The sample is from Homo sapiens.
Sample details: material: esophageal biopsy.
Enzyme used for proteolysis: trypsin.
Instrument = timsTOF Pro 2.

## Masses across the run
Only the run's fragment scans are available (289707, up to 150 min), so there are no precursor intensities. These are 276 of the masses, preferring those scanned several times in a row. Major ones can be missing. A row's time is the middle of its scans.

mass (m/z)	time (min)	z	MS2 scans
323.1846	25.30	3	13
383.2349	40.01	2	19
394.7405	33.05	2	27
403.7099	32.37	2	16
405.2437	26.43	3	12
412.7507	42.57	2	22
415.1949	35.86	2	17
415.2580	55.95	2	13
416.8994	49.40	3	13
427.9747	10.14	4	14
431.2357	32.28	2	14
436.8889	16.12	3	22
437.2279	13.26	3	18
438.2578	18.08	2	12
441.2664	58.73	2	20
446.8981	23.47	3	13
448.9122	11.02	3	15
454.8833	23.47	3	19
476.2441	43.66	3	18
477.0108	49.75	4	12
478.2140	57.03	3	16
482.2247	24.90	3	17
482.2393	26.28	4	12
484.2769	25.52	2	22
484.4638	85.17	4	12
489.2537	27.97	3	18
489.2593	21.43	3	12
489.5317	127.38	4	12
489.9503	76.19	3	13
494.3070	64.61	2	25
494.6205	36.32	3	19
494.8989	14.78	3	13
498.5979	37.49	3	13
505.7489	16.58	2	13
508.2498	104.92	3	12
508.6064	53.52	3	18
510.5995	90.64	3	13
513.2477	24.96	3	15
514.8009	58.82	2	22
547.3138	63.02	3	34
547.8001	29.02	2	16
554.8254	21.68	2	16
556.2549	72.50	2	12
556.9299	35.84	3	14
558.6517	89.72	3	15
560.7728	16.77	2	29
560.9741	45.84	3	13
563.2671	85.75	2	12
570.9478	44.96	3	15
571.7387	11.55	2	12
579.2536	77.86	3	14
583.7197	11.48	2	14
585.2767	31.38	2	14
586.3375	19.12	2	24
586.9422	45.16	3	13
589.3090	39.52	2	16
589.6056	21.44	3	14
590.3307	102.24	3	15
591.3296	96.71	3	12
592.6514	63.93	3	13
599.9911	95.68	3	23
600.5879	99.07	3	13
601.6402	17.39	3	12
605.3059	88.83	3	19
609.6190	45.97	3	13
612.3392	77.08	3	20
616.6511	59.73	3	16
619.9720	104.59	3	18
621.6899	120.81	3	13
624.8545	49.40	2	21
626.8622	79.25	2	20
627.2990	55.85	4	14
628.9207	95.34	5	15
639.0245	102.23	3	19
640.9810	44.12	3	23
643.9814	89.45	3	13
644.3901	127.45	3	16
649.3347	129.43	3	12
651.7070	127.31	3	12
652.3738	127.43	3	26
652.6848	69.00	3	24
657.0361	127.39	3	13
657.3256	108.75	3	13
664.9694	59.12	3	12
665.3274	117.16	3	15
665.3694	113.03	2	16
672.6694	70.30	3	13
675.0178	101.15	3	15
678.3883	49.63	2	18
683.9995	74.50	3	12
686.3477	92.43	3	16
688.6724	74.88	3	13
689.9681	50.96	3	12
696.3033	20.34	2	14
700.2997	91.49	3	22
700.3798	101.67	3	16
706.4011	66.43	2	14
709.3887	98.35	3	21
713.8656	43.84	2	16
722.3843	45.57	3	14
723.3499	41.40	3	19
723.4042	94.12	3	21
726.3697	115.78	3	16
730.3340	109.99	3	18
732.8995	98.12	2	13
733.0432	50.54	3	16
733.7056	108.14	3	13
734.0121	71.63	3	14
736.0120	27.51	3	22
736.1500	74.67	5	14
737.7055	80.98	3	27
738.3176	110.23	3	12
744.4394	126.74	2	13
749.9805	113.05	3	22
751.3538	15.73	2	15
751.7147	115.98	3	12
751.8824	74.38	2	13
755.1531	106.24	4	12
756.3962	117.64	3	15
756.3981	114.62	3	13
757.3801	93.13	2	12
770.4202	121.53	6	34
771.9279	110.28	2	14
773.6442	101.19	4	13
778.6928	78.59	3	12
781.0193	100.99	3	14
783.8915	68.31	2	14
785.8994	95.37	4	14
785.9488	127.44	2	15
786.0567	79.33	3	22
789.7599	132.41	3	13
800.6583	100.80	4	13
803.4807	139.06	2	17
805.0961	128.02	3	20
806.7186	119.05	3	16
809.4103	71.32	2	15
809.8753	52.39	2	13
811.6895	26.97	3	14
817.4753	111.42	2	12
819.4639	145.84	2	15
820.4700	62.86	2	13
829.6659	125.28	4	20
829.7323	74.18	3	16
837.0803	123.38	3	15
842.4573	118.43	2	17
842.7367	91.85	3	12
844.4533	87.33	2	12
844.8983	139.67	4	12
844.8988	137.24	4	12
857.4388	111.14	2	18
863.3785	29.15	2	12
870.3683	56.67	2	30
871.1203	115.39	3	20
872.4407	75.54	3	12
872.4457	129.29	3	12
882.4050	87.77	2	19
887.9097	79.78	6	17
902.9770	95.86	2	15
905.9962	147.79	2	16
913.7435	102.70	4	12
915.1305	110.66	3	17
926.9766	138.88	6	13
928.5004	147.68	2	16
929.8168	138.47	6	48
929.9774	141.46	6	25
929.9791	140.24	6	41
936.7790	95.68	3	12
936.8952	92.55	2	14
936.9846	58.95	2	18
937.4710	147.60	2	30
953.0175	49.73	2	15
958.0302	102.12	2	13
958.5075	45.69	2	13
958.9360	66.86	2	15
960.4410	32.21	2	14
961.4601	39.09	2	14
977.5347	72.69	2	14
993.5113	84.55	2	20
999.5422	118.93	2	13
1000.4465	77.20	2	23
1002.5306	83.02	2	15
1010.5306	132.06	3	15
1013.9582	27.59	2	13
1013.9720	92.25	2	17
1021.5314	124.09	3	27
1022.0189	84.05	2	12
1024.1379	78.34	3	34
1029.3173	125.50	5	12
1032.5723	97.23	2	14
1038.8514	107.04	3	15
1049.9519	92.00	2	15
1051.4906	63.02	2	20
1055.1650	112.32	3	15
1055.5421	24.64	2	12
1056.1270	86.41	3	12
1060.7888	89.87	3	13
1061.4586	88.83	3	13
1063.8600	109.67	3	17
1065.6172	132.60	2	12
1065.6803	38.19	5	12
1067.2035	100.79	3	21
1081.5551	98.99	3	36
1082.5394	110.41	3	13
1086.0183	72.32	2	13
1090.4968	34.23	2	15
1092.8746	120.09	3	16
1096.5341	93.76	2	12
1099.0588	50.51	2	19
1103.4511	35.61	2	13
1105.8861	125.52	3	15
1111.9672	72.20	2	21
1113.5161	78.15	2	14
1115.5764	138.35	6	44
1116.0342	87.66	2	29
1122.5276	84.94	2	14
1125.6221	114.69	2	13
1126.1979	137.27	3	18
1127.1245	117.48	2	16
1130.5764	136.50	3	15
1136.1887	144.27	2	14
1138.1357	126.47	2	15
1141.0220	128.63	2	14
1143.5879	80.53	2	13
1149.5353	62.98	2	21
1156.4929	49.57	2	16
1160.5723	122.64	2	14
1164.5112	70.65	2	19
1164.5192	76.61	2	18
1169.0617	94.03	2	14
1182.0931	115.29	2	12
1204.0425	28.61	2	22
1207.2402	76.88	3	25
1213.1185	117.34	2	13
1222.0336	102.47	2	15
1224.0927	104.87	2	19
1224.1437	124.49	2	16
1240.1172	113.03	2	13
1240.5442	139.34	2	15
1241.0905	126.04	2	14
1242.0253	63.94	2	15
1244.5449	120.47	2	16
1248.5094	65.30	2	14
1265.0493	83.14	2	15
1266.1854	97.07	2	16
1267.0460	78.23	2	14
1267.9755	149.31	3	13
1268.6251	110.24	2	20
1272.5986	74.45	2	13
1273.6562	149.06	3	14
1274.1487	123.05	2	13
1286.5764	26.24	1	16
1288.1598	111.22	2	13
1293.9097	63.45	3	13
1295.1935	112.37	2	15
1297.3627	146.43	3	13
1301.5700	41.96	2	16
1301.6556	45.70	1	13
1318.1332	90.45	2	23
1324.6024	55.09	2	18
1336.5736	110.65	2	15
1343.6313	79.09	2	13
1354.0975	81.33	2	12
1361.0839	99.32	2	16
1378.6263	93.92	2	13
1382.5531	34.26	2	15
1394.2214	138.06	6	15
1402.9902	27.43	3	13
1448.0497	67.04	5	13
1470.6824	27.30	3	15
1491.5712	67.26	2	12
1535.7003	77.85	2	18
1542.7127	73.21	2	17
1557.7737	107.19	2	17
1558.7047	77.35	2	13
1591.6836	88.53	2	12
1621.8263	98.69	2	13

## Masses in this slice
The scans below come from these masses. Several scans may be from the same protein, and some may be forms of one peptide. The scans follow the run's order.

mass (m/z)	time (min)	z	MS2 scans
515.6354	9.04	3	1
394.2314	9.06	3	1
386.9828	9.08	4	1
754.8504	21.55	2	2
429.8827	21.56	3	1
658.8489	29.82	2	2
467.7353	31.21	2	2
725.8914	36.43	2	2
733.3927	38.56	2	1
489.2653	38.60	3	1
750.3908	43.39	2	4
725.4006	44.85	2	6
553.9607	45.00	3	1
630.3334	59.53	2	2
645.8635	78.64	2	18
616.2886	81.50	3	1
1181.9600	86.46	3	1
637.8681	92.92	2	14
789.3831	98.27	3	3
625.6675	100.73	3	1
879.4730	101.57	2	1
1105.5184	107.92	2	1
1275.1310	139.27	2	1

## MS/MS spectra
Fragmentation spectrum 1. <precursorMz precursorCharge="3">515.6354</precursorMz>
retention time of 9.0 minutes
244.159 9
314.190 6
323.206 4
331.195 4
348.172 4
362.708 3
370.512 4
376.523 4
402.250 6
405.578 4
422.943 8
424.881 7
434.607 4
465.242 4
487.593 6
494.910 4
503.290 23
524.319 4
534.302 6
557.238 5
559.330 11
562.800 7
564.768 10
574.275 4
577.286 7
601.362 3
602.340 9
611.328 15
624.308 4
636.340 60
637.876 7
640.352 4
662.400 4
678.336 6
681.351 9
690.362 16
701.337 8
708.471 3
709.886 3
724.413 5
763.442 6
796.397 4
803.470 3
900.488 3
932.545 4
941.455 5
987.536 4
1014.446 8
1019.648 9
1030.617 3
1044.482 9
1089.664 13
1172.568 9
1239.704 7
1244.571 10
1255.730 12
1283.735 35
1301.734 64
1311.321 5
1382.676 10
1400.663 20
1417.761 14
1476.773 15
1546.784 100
Explained peaks:
mz,ion
244.16,y2 +PK
331.20,y3 +S
724.41,b6
362.71,b6²⁺
559.33,b10²⁺
1301.73,b12 +PS
803.47,b7-H2O
932.55,b8-NH3
1283.74,b12-H2O
Best candidate: SRPQVRPKPAPSPK (confidence 85%); else another sequence or form (confidence 15%)

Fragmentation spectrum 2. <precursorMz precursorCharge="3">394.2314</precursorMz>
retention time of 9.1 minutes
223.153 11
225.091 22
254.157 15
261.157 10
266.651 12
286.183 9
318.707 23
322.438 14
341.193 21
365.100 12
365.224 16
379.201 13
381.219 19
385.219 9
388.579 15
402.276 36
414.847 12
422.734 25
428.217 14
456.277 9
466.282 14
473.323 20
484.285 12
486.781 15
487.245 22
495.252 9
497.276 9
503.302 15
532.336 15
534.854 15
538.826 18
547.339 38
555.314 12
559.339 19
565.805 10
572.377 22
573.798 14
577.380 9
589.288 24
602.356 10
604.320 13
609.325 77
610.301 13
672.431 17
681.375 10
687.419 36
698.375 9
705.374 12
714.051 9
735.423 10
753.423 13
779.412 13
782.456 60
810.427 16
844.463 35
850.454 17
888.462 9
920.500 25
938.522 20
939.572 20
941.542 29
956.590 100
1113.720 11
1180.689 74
Explained peaks:
mz,ion
402.28,y3 +VKR
473.32,y4 +A
572.38,y5 +V
687.42,y6 +D
956.59,y8 +IR
547.34,y9²⁺ +H
365.22,y9³⁺
779.41,b7
286.18,y2-NH3
939.57,y8-NH3
538.83,y9-NH3²⁺
1180.69,precursor
385.22,internal-IRD
484.29,internal-IRDV
Best candidate: SHIRDVAVKR (confidence 98%)

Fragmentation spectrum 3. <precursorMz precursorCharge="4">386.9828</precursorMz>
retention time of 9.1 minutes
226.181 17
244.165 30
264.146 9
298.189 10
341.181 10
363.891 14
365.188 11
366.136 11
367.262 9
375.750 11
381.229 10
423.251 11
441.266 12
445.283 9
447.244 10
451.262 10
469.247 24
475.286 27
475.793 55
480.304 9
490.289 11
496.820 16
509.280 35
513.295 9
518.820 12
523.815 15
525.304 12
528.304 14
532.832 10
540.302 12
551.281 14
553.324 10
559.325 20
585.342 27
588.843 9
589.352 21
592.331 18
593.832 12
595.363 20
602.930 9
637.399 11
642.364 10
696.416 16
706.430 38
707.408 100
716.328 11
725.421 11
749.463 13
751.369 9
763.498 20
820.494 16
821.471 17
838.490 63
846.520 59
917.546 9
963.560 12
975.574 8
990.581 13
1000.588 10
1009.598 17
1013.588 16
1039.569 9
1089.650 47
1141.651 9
Explained peaks:
mz,ion
244.17,y2 +PK
469.25,b4
821.47,b7 +VRP
475.29,b8²⁺ +K
523.82,b9²⁺ +P
559.33,b10²⁺ +A
706.43,y7-H2O
642.36,b12-H2O²⁺
Best candidate: SRPQVRPKPAPSPK (confidence 90%)

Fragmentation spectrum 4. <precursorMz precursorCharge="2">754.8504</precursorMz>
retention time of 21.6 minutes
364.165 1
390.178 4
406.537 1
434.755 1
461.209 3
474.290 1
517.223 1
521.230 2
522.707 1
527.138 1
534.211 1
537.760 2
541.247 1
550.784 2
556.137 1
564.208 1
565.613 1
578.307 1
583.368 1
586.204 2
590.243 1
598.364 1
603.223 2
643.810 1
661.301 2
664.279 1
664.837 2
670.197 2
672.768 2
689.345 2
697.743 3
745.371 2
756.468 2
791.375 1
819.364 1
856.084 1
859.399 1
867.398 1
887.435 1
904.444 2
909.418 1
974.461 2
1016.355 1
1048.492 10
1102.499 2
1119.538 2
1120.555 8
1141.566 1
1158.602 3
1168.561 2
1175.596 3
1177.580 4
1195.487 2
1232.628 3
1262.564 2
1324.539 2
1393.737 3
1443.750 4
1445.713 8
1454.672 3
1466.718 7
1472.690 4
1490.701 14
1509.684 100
Explained peaks:
mz,ion
689.35,y7
904.44,y9 +NT
1048.49,y11 +GS
1119.54,y12 +A
1232.63,y13 +L
461.21,b4
887.44,y9-NH3
974.46,y10-NH3
1102.50,y12-NH3
Best candidate: M(+15.99)ELAGSNTTASSPAR (confidence 90%)

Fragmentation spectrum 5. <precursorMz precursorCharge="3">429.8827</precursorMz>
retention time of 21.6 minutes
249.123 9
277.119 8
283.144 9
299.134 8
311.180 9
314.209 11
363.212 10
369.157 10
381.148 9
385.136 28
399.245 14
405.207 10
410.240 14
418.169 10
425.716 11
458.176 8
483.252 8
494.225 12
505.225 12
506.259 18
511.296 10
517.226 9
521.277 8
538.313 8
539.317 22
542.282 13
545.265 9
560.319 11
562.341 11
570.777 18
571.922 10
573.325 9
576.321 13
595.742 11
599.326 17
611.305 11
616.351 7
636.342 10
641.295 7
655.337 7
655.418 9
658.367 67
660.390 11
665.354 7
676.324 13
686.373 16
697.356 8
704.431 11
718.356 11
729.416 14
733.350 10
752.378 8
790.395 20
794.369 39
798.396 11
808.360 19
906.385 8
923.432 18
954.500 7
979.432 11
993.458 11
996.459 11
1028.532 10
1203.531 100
Explained peaks:
mz,ion
505.23,y5
798.40,y8 +PVP
954.50,y9 +R
506.26,y10²⁺ +G
570.78,y11²⁺ +E
277.12,b2 +FE
686.37,b6
249.12,a2
658.37,a6
Best candidate: FEGRPVPDGDAK (confidence 90%)

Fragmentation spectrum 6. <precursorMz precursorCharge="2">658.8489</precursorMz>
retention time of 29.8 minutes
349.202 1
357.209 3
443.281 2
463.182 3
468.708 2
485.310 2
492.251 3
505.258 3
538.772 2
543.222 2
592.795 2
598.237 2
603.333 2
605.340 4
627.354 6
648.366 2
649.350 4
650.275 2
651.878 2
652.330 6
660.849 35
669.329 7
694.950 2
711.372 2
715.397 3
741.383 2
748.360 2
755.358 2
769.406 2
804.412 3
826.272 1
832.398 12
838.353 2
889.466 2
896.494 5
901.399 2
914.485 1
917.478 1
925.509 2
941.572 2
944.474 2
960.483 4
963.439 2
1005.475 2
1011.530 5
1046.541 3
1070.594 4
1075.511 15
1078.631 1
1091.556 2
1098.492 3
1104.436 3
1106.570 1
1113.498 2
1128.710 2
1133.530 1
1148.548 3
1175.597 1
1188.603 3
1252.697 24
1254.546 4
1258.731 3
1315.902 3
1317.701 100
Explained peaks:
mz,ion
669.33,y5
832.40,y6 +Y
960.48,y7 +K
1075.51,y8 +D
1188.60,y9 +I
357.21,b3 +KID
485.31,b4 +K
648.37,b5 +Y
492.25,y4-CH4SO
896.49,y7-CH4SO
Best candidate: KIDKYLYAM(+15.99)R (confidence 90%)

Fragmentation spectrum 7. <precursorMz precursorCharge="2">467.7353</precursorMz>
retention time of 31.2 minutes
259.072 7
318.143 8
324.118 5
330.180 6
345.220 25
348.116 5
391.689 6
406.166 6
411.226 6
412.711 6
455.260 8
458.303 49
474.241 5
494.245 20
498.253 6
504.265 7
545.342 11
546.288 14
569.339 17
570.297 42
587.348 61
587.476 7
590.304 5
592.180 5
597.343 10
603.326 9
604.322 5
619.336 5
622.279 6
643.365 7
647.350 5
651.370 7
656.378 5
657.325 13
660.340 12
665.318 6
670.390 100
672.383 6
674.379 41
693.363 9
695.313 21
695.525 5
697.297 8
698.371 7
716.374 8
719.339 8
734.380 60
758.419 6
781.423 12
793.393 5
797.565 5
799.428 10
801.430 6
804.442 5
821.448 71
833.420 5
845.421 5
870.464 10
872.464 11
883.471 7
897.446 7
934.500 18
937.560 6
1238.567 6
Explained peaks:
mz,ion
345.22,y3 +GLR
458.30,y4 +L
587.35,y5 +E
734.38,y6 +M(+15.99)
348.12,b3 +AEM(+15.99)
569.34,y5-H2O
716.37,y6-H2O
845.42,y7-H2O
Best candidate: AEM(+15.99)ELGLR (confidence 99%)

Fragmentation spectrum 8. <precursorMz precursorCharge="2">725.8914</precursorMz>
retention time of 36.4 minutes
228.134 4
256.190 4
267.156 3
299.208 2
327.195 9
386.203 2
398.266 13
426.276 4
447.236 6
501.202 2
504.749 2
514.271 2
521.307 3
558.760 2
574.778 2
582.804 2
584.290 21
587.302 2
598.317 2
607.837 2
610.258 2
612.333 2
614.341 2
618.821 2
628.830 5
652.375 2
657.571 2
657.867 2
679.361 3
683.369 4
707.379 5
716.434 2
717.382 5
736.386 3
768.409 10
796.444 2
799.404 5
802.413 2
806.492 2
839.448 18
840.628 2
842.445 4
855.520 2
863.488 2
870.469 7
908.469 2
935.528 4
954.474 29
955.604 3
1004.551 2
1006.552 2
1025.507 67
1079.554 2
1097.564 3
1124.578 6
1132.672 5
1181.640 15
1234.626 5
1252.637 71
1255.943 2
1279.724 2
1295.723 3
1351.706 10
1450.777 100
Explained peaks:
mz,ion
447.24,y3 +KYH
584.29,y4 +H
768.41,y6 +LA
839.45,y7 +A
954.47,y8 +N(+0.98)
1025.51,y9 +A
1124.58,y10 +V
1252.64,y12 +AG
1351.71,y13 +V
612.33,b7
683.37,b8 +A
796.44,b9 +L
1004.55,b11 +AH
504.75,y9-NH3²⁺
717.38,precursor-NH3²⁺
1450.78,precursor
228.13,internal-VAG
Best candidate: VVAGVAN(+0.98)ALAHKYH (confidence 98%)

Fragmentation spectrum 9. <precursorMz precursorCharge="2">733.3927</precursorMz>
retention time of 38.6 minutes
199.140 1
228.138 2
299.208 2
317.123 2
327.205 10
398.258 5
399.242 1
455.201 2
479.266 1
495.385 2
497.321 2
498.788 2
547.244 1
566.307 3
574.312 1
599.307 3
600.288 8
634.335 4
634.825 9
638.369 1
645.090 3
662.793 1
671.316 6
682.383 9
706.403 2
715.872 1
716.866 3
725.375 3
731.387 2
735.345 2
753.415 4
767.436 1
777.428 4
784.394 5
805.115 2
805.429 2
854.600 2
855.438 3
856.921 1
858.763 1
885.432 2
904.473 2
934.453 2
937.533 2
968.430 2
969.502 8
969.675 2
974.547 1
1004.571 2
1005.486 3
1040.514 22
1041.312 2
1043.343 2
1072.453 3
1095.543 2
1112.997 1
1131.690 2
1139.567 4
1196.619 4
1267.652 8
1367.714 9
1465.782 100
Explained peaks:
mz,ion
600.29,y4
671.32,y5 +A
855.44,y7 +AL
969.50,y8 +N
1040.51,y9 +A
1196.62,y11 +GV
1267.65,y12 +A
634.34,y12²⁺
327.21,b4
682.38,b8
317.12,y2-H2O
299.21,a4
1465.78,precursor
Best candidate: VVAGVANALAHKYH(+15.99) (confidence 50%); else VVAGVANALAH(+15.99)KYH (confidence 20%); else another sequence or form (confidence 30%)
Localization is not certain.

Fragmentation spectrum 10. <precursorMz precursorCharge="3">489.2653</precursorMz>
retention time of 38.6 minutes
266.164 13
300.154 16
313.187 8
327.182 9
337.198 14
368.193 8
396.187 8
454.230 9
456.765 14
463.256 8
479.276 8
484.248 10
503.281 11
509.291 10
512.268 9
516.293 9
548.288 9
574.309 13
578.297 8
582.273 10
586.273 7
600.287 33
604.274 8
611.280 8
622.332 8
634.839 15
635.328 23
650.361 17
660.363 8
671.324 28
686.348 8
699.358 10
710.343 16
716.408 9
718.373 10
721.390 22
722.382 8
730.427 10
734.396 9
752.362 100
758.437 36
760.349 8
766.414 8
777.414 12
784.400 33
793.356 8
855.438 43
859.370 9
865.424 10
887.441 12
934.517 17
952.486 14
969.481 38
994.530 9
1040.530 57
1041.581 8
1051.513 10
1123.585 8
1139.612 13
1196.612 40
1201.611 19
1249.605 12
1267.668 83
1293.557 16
Explained peaks:
mz,ion
600.29,y4
671.32,y5 +A
784.40,y6 +L
855.44,y7 +A
969.48,y8 +N
1040.53,y9 +A
1139.61,y10 +V
1196.61,y11 +G
1267.67,y12 +A
582.27,y4-H2O
337.20,internal-AHK
Best candidate: VVAGVANALAHKYH(+15.99) (confidence 45%); else VVAGVANALAH(+15.99)KYH (confidence 25%); else another sequence or form (confidence 30%)
Localization is not certain.

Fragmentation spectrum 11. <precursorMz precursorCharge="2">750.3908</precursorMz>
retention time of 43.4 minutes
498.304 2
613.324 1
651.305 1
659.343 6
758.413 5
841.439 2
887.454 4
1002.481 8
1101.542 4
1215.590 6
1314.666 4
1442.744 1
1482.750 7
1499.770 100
Explained peaks:
mz,ion
659.34,y7
758.41,y8 +V
887.45,y9 +E
1002.48,y10 +D
1101.54,y11 +V
1215.59,y12 +N
1314.67,y13 +V
1442.74,y14 +K
498.30,b5
613.32,b6 +D
841.44,b8 +EV
1499.77,precursor
Best candidate: GKVNVDEVGGEALGR (confidence 99%)

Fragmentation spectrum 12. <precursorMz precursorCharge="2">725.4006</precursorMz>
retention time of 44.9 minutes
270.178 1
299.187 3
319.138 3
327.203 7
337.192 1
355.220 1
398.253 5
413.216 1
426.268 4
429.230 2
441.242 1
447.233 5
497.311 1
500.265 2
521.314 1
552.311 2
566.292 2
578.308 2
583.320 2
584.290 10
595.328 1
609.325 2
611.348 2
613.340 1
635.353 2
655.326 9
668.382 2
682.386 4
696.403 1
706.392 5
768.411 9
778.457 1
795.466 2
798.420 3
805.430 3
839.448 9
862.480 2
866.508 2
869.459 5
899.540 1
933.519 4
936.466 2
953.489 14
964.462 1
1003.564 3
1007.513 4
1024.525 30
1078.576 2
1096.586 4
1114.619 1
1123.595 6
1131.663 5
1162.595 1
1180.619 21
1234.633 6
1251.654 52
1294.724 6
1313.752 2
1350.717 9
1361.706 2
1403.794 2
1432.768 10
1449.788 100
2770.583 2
Against scan 8, this peptide measures about 0.98 Da lighter. The peaks in common include scan 8's y3, y4, y6 and y7. Moved by the same mass: scan 8's b7 to 611.35, b8 to 682.39, b9 to 795.47, b11 to 1003.56, y8 to 953.49.
Explained peaks:
mz,ion
319.14,y2 +YH
447.23,y3 +K
584.29,y4 +H
655.33,y5 +A
768.41,y6 +L
839.45,y7 +A
953.49,y8 +N
1024.53,y9 +A
1123.60,y10 +V
1180.62,y11 +G
1251.65,y12 +A
1350.72,y13 +V
270.18,b3 +VVA
327.20,b4 +G
426.27,b5 +V
497.31,b6 +A
611.35,b7 +N
682.39,b8 +A
795.47,b9 +L
866.51,b10 +A
1003.56,b11 +H
1131.66,b12 +K
1294.72,b13 +Y
936.47,y8-NH3
1007.51,y9-NH3
1234.63,y12-NH3
1114.62,b12-NH3
1449.79,precursor
Best candidate: VVAGVANALAHKYH (confidence 99%)

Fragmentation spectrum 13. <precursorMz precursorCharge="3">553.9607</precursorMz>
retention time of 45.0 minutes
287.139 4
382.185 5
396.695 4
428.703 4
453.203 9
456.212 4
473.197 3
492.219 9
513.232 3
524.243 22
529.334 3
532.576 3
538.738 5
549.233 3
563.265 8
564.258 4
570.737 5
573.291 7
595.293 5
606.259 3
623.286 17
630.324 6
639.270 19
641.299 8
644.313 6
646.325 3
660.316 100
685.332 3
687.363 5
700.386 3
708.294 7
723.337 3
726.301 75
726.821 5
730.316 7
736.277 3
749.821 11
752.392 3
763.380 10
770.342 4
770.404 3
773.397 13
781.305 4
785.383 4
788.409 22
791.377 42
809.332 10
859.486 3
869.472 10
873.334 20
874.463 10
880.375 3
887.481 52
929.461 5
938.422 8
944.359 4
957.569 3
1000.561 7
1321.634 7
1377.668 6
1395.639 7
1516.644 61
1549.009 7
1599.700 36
Explained peaks:
mz,ion
563.27,y5
660.32,y6 +P
773.40,y7 +I
573.29,y11²⁺
788.41,b8
887.48,b9 +V
1000.56,b10 +I
770.40,b8-H2O
869.47,b9-H2O
859.49,a9
Best candidate: SKVTVDTGVIPASEEK (confidence 90%)

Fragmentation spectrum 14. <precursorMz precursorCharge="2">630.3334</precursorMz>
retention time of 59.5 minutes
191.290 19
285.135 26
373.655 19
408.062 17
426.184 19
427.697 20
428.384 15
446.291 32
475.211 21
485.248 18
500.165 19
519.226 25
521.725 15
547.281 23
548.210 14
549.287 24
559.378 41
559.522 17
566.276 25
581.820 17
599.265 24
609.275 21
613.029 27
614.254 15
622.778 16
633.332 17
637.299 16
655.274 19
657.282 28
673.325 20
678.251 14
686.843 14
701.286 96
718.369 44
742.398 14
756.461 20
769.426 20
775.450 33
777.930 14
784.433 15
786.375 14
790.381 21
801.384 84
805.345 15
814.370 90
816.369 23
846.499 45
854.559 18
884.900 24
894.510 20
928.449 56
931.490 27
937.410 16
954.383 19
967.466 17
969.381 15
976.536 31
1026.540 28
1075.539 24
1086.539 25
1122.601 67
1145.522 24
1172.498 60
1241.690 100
Explained peaks:
mz,ion
446.29,y4
559.38,y5 +I
775.45,y7 +TD
846.50,y8 +A
1122.60,y10 +FE
285.14,b2 +HF
701.29,b6
814.37,b7 +I
1026.54,b9 +LV
786.38,a7
Best candidate: HFEATDILVSK (confidence 99%)

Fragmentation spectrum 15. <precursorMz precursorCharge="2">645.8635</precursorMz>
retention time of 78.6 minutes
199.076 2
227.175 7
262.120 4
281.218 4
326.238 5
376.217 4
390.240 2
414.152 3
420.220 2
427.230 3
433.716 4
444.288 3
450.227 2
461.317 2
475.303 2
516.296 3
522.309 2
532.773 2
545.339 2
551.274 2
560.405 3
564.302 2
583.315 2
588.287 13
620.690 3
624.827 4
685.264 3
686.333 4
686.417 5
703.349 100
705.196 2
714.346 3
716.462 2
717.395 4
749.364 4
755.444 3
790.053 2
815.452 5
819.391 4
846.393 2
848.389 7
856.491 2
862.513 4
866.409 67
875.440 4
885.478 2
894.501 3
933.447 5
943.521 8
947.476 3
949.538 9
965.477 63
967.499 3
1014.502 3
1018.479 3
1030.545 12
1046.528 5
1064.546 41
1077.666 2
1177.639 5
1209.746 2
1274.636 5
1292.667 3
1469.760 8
Explained peaks:
mz,ion
703.35,y5
866.41,y6 +Y
433.72,y6²⁺
965.48,y7 +V
1064.55,y8 +V
532.77,y8²⁺
1177.64,y9 +L
227.18,b2 +LL
326.24,b3 +V
588.29,y4-H2O
686.33,y5-NH3
848.39,y6-H2O
947.48,y7-H2O
1046.53,y8-H2O
Best candidate: LLVVYPW(+15.99)TQR (confidence 55%); else LLVVYP(+15.99)WTQR (confidence 5%); else another sequence or form (confidence 40%)
Localization is not certain.

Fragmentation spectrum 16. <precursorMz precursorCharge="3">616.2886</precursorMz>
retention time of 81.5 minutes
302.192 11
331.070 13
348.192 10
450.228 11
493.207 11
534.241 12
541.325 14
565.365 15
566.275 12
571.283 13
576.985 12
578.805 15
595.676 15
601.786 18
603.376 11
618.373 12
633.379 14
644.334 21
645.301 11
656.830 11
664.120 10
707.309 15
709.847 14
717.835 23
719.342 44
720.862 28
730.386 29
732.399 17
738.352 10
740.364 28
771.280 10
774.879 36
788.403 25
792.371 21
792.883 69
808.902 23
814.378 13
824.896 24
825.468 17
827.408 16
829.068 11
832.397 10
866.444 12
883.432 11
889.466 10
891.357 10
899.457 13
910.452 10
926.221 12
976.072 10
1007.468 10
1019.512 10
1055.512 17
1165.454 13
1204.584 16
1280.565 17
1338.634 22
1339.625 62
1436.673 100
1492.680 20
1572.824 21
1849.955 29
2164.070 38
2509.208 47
Explained peaks: nothing assigned
Best candidate: unassigned

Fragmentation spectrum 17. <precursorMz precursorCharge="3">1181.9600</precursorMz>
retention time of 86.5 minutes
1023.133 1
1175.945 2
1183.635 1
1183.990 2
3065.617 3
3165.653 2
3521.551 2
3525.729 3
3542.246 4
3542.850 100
Explained peaks:
mz,ion
3065.62,y27
1183.64,b21-H2O²⁺
1175.95,precursor-NH3³⁺
3542.85,precursor
Best candidate: QTFTPPPQLQQQQVKQPSQPPPQEIFVPTTK via the M+1 peak (confidence 55%); else another sequence or form (confidence 45%)

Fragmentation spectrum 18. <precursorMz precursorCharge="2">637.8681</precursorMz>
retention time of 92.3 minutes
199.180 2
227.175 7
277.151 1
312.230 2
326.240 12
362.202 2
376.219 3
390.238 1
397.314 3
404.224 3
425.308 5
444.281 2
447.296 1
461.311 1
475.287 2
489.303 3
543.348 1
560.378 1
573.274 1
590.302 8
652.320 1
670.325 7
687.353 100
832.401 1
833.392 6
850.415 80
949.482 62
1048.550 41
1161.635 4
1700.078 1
Explained peaks:
mz,ion
404.22,y3 +TQR
590.30,y4 +W
687.35,y5 +P
850.42,y6 +Y
949.48,y7 +V
1048.55,y8 +V
1161.64,y9 +L
227.18,b2 +LL
326.24,b3 +V
425.31,b4 +V
573.27,y4-NH3
670.33,y5-NH3
832.40,y6-H2O
833.39,y6-NH3
199.18,a2
397.31,a4
362.20,internal-VVY
475.29,internal-LVVY
Best candidate: LLVVYPWTQR (confidence 99%)

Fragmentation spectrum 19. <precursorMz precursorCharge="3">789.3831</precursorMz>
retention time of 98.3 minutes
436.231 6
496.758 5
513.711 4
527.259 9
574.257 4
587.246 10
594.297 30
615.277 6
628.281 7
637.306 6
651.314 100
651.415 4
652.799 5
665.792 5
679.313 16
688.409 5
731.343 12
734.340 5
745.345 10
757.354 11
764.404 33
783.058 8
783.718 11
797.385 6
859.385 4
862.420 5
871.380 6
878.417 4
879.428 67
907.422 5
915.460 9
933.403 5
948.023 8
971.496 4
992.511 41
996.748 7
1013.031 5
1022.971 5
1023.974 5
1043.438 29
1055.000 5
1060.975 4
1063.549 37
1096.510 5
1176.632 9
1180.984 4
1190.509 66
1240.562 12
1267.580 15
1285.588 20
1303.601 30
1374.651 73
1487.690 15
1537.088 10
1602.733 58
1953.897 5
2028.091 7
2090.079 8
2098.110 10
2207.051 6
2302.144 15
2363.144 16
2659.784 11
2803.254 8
Explained peaks:
mz,ion
436.23,y3 +NFR
594.30,y5 +GT
651.31,y6 +G
764.40,y7 +L
879.43,y8 +D
992.51,y9 +L
496.76,y9²⁺
1063.55,y10 +A
1176.63,y11 +L
1055.00,y20²⁺
527.26,b5
757.35,b7 +TE
871.38,b8 +N
1043.44,b10 +GD
1190.51,b11 +F
1303.60,b12 +L
1374.65,b13 +A
1487.69,b14 +L
1602.73,b15 +D
1022.97,b20²⁺
1096.51,b21²⁺ +F
862.42,y8-NH3
513.71,b10-NH3²⁺
587.25,b11-NH3²⁺
1285.59,b12-H2O
679.31,b13-NH3²⁺
878.42,b17-NH3²⁺
783.72,precursor-NH3³⁺
Best candidate: RTPDGTENGDFLALDLGGTNFR (confidence 99%)

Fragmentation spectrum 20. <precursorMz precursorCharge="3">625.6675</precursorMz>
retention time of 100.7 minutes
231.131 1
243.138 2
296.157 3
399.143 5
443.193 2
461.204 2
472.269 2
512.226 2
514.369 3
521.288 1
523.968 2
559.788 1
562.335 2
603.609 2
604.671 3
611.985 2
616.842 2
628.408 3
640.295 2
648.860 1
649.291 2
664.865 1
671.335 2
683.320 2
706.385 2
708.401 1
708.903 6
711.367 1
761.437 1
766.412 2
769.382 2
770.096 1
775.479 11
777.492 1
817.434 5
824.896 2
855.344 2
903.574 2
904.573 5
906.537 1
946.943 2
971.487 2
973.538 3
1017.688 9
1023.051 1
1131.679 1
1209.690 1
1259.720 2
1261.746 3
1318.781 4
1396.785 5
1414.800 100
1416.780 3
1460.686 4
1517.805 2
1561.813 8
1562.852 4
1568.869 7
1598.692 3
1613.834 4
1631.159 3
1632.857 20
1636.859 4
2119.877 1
Explained peaks:
mz,ion
514.37,y4
628.41,y5 +N
775.48,y6 +F
903.57,y7 +K
1131.68,y9 +DL
1414.80,y12 +PGE
1561.81,y13 +M(+15.99)
1632.86,y14 +A
461.20,b4
1396.79,y12-H2O
1568.87,y14-CH4SO
296.16,b3-H2O
443.19,b4-H2O
Best candidate: ELAM(+15.99)PGEDLKFNLILR (confidence 99%)

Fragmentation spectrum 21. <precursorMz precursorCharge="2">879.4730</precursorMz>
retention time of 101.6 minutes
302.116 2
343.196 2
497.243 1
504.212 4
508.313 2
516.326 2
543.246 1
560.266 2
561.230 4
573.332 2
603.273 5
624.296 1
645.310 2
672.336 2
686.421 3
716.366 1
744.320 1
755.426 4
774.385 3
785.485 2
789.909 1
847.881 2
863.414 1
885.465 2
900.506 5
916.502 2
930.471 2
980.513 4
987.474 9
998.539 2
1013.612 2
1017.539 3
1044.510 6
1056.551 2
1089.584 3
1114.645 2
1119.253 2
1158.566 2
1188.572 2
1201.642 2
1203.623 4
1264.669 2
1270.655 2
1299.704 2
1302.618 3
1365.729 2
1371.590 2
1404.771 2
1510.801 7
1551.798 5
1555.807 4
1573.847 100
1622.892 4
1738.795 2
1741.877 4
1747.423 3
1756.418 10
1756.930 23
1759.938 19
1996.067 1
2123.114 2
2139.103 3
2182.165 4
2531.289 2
Explained peaks:
mz,ion
573.33,y5
686.42,y6 +I
785.49,y7 +V
900.51,y8 +D
1013.61,y9 +I
1114.65,y10 +T
1573.85,y15
1555.81,y15-H2O
302.12,internal-P(+15.99)GM
561.23,internal-P(+15.99)GMGTT
Best candidate: ALP(+15.99)GMGTTIDVILIN(+0.98)GR (confidence 50%); else ALPGM(+15.99)GTTIDVILIN(+0.98)GR (confidence 30%); else another sequence or form (confidence 20%)
Localization is not certain.

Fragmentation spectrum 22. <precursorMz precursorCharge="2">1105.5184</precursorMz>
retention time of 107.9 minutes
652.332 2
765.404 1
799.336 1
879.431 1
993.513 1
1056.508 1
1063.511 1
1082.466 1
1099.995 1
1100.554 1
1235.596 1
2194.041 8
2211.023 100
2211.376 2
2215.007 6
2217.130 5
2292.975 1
Explained peaks:
mz,ion
879.43,y8
Best candidate: TPDGTENGDFLALDLGGTNFR (confidence 60%); else another sequence or form (confidence 40%)

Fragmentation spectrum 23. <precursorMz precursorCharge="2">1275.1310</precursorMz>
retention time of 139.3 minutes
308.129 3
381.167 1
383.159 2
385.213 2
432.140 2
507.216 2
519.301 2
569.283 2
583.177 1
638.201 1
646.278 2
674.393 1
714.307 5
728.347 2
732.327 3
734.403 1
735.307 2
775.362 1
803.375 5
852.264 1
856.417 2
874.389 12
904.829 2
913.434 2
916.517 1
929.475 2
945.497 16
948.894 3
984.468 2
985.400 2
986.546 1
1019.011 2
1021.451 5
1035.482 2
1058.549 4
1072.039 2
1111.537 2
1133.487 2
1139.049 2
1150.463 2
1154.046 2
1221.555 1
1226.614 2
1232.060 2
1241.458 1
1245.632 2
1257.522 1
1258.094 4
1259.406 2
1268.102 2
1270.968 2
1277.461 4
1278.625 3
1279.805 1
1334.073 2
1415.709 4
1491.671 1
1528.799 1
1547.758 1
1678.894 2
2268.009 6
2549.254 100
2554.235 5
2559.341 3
Explained peaks:
mz,ion
519.30,y5
945.50,y9
1415.71,y13
1528.80,y14 +L
385.21,b4
732.33,b7 +EM(+15.99)A
803.38,b8 +A
874.39,b9 +A
1021.45,b10 +F
1491.67,b14
714.31,b7-H2O
775.36,a8
2549.25,precursor
Best candidate: ELAAEM(+15.99)AAAFLNENLPESIFGAPK (confidence 90%)

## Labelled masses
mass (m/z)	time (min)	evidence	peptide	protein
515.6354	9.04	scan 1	SRPQVRPKPAPSPK	SH3PXD2B
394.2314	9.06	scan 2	SHIRDVAVKR	SH3PXD2B (or a close relative)
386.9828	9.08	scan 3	SRPQVRPKPAPSPK	SH3PXD2B
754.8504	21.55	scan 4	M(+15.99)ELAGSNTTASSPAR	BAZ2A
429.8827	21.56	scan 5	FEGRPVPDGDAK	SH3PXD2B
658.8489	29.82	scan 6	KIDKYLYAM(+15.99)R	HK1
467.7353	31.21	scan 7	AEM(+15.99)ELGLR	HK1
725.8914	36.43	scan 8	VVAGVAN(+0.98)ALAHKYH	HBB (or a close relative)
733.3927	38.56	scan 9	VVAGVANALAHKYH(+15.99) (uncertain)	HBB (or a close relative), if the peptide is right
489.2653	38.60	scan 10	VVAGVANALAHKYH(+15.99) (only a guess)	HBB (or a close relative), if the peptide is right
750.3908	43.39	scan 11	GKVNVDEVGGEALGR	HBB (or a close relative)
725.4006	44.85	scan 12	VVAGVANALAHKYH	HBB (or a close relative)
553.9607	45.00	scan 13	SKVTVDTGVIPASEEK	EIF5B
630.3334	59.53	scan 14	HFEATDILVSK	EIF5B
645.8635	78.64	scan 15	LLVVYPW(+15.99)TQR (uncertain)	HBB (or a close relative), if the peptide is right
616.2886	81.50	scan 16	no label	-
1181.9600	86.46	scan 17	QTFTPPPQLQQQQVKQPSQPPPQEIFVPTTK via the M+1 peak (uncertain)	SPRR3, if the peptide is right
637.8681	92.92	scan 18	LLVVYPWTQR	HBB (or a close relative)
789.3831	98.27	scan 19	RTPDGTENGDFLALDLGGTNFR	HK1
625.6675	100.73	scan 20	ELAM(+15.99)PGEDLKFNLILR	TUFM
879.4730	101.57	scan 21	ALP(+15.99)GMGTTIDVILIN(+0.98)GR (only a guess)	EIF5B, if the peptide is right
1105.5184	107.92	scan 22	TPDGTENGDFLALDLGGTNFR (uncertain)	HK1, if the peptide is right
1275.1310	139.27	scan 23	ELAAEM(+15.99)AAAFLNENLPESIFGAPK	SF3B3

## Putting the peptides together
- Scans 1, 2, 3 and 5: 3 peptides of SH3 and PX domain-containing protein 2B (SH3PXD2B, A1X283). These scans cover residues 85-94, 325-336 and 638-651 of its 911 residues. 1 of the peptides could also come from a close relative.
- Scans 6, 7 and 19: 3 peptides of Hexokinase-1 (HK1, P19367). These scans cover residues 21-30, 493-500 and 518-539 of its 917 residues. Scan 22 may belong here too.
- Scans 8, 11, 12 and 18: 3 peptides of Hemoglobin subunit beta (HBB, P68871). These scans cover residues 17-41 and 134-147 of its 147 residues. 2 of the peptides could also come from a close relative. Scans 9, 10 and 15 may belong here too.
- Scans 13 and 14: 2 peptides of Eukaryotic translation initiation factor 5B (EIF5B, O60841). These scans cover residues 283-298 and 1175-1185 of its 1220 residues. Scan 21 may belong here too.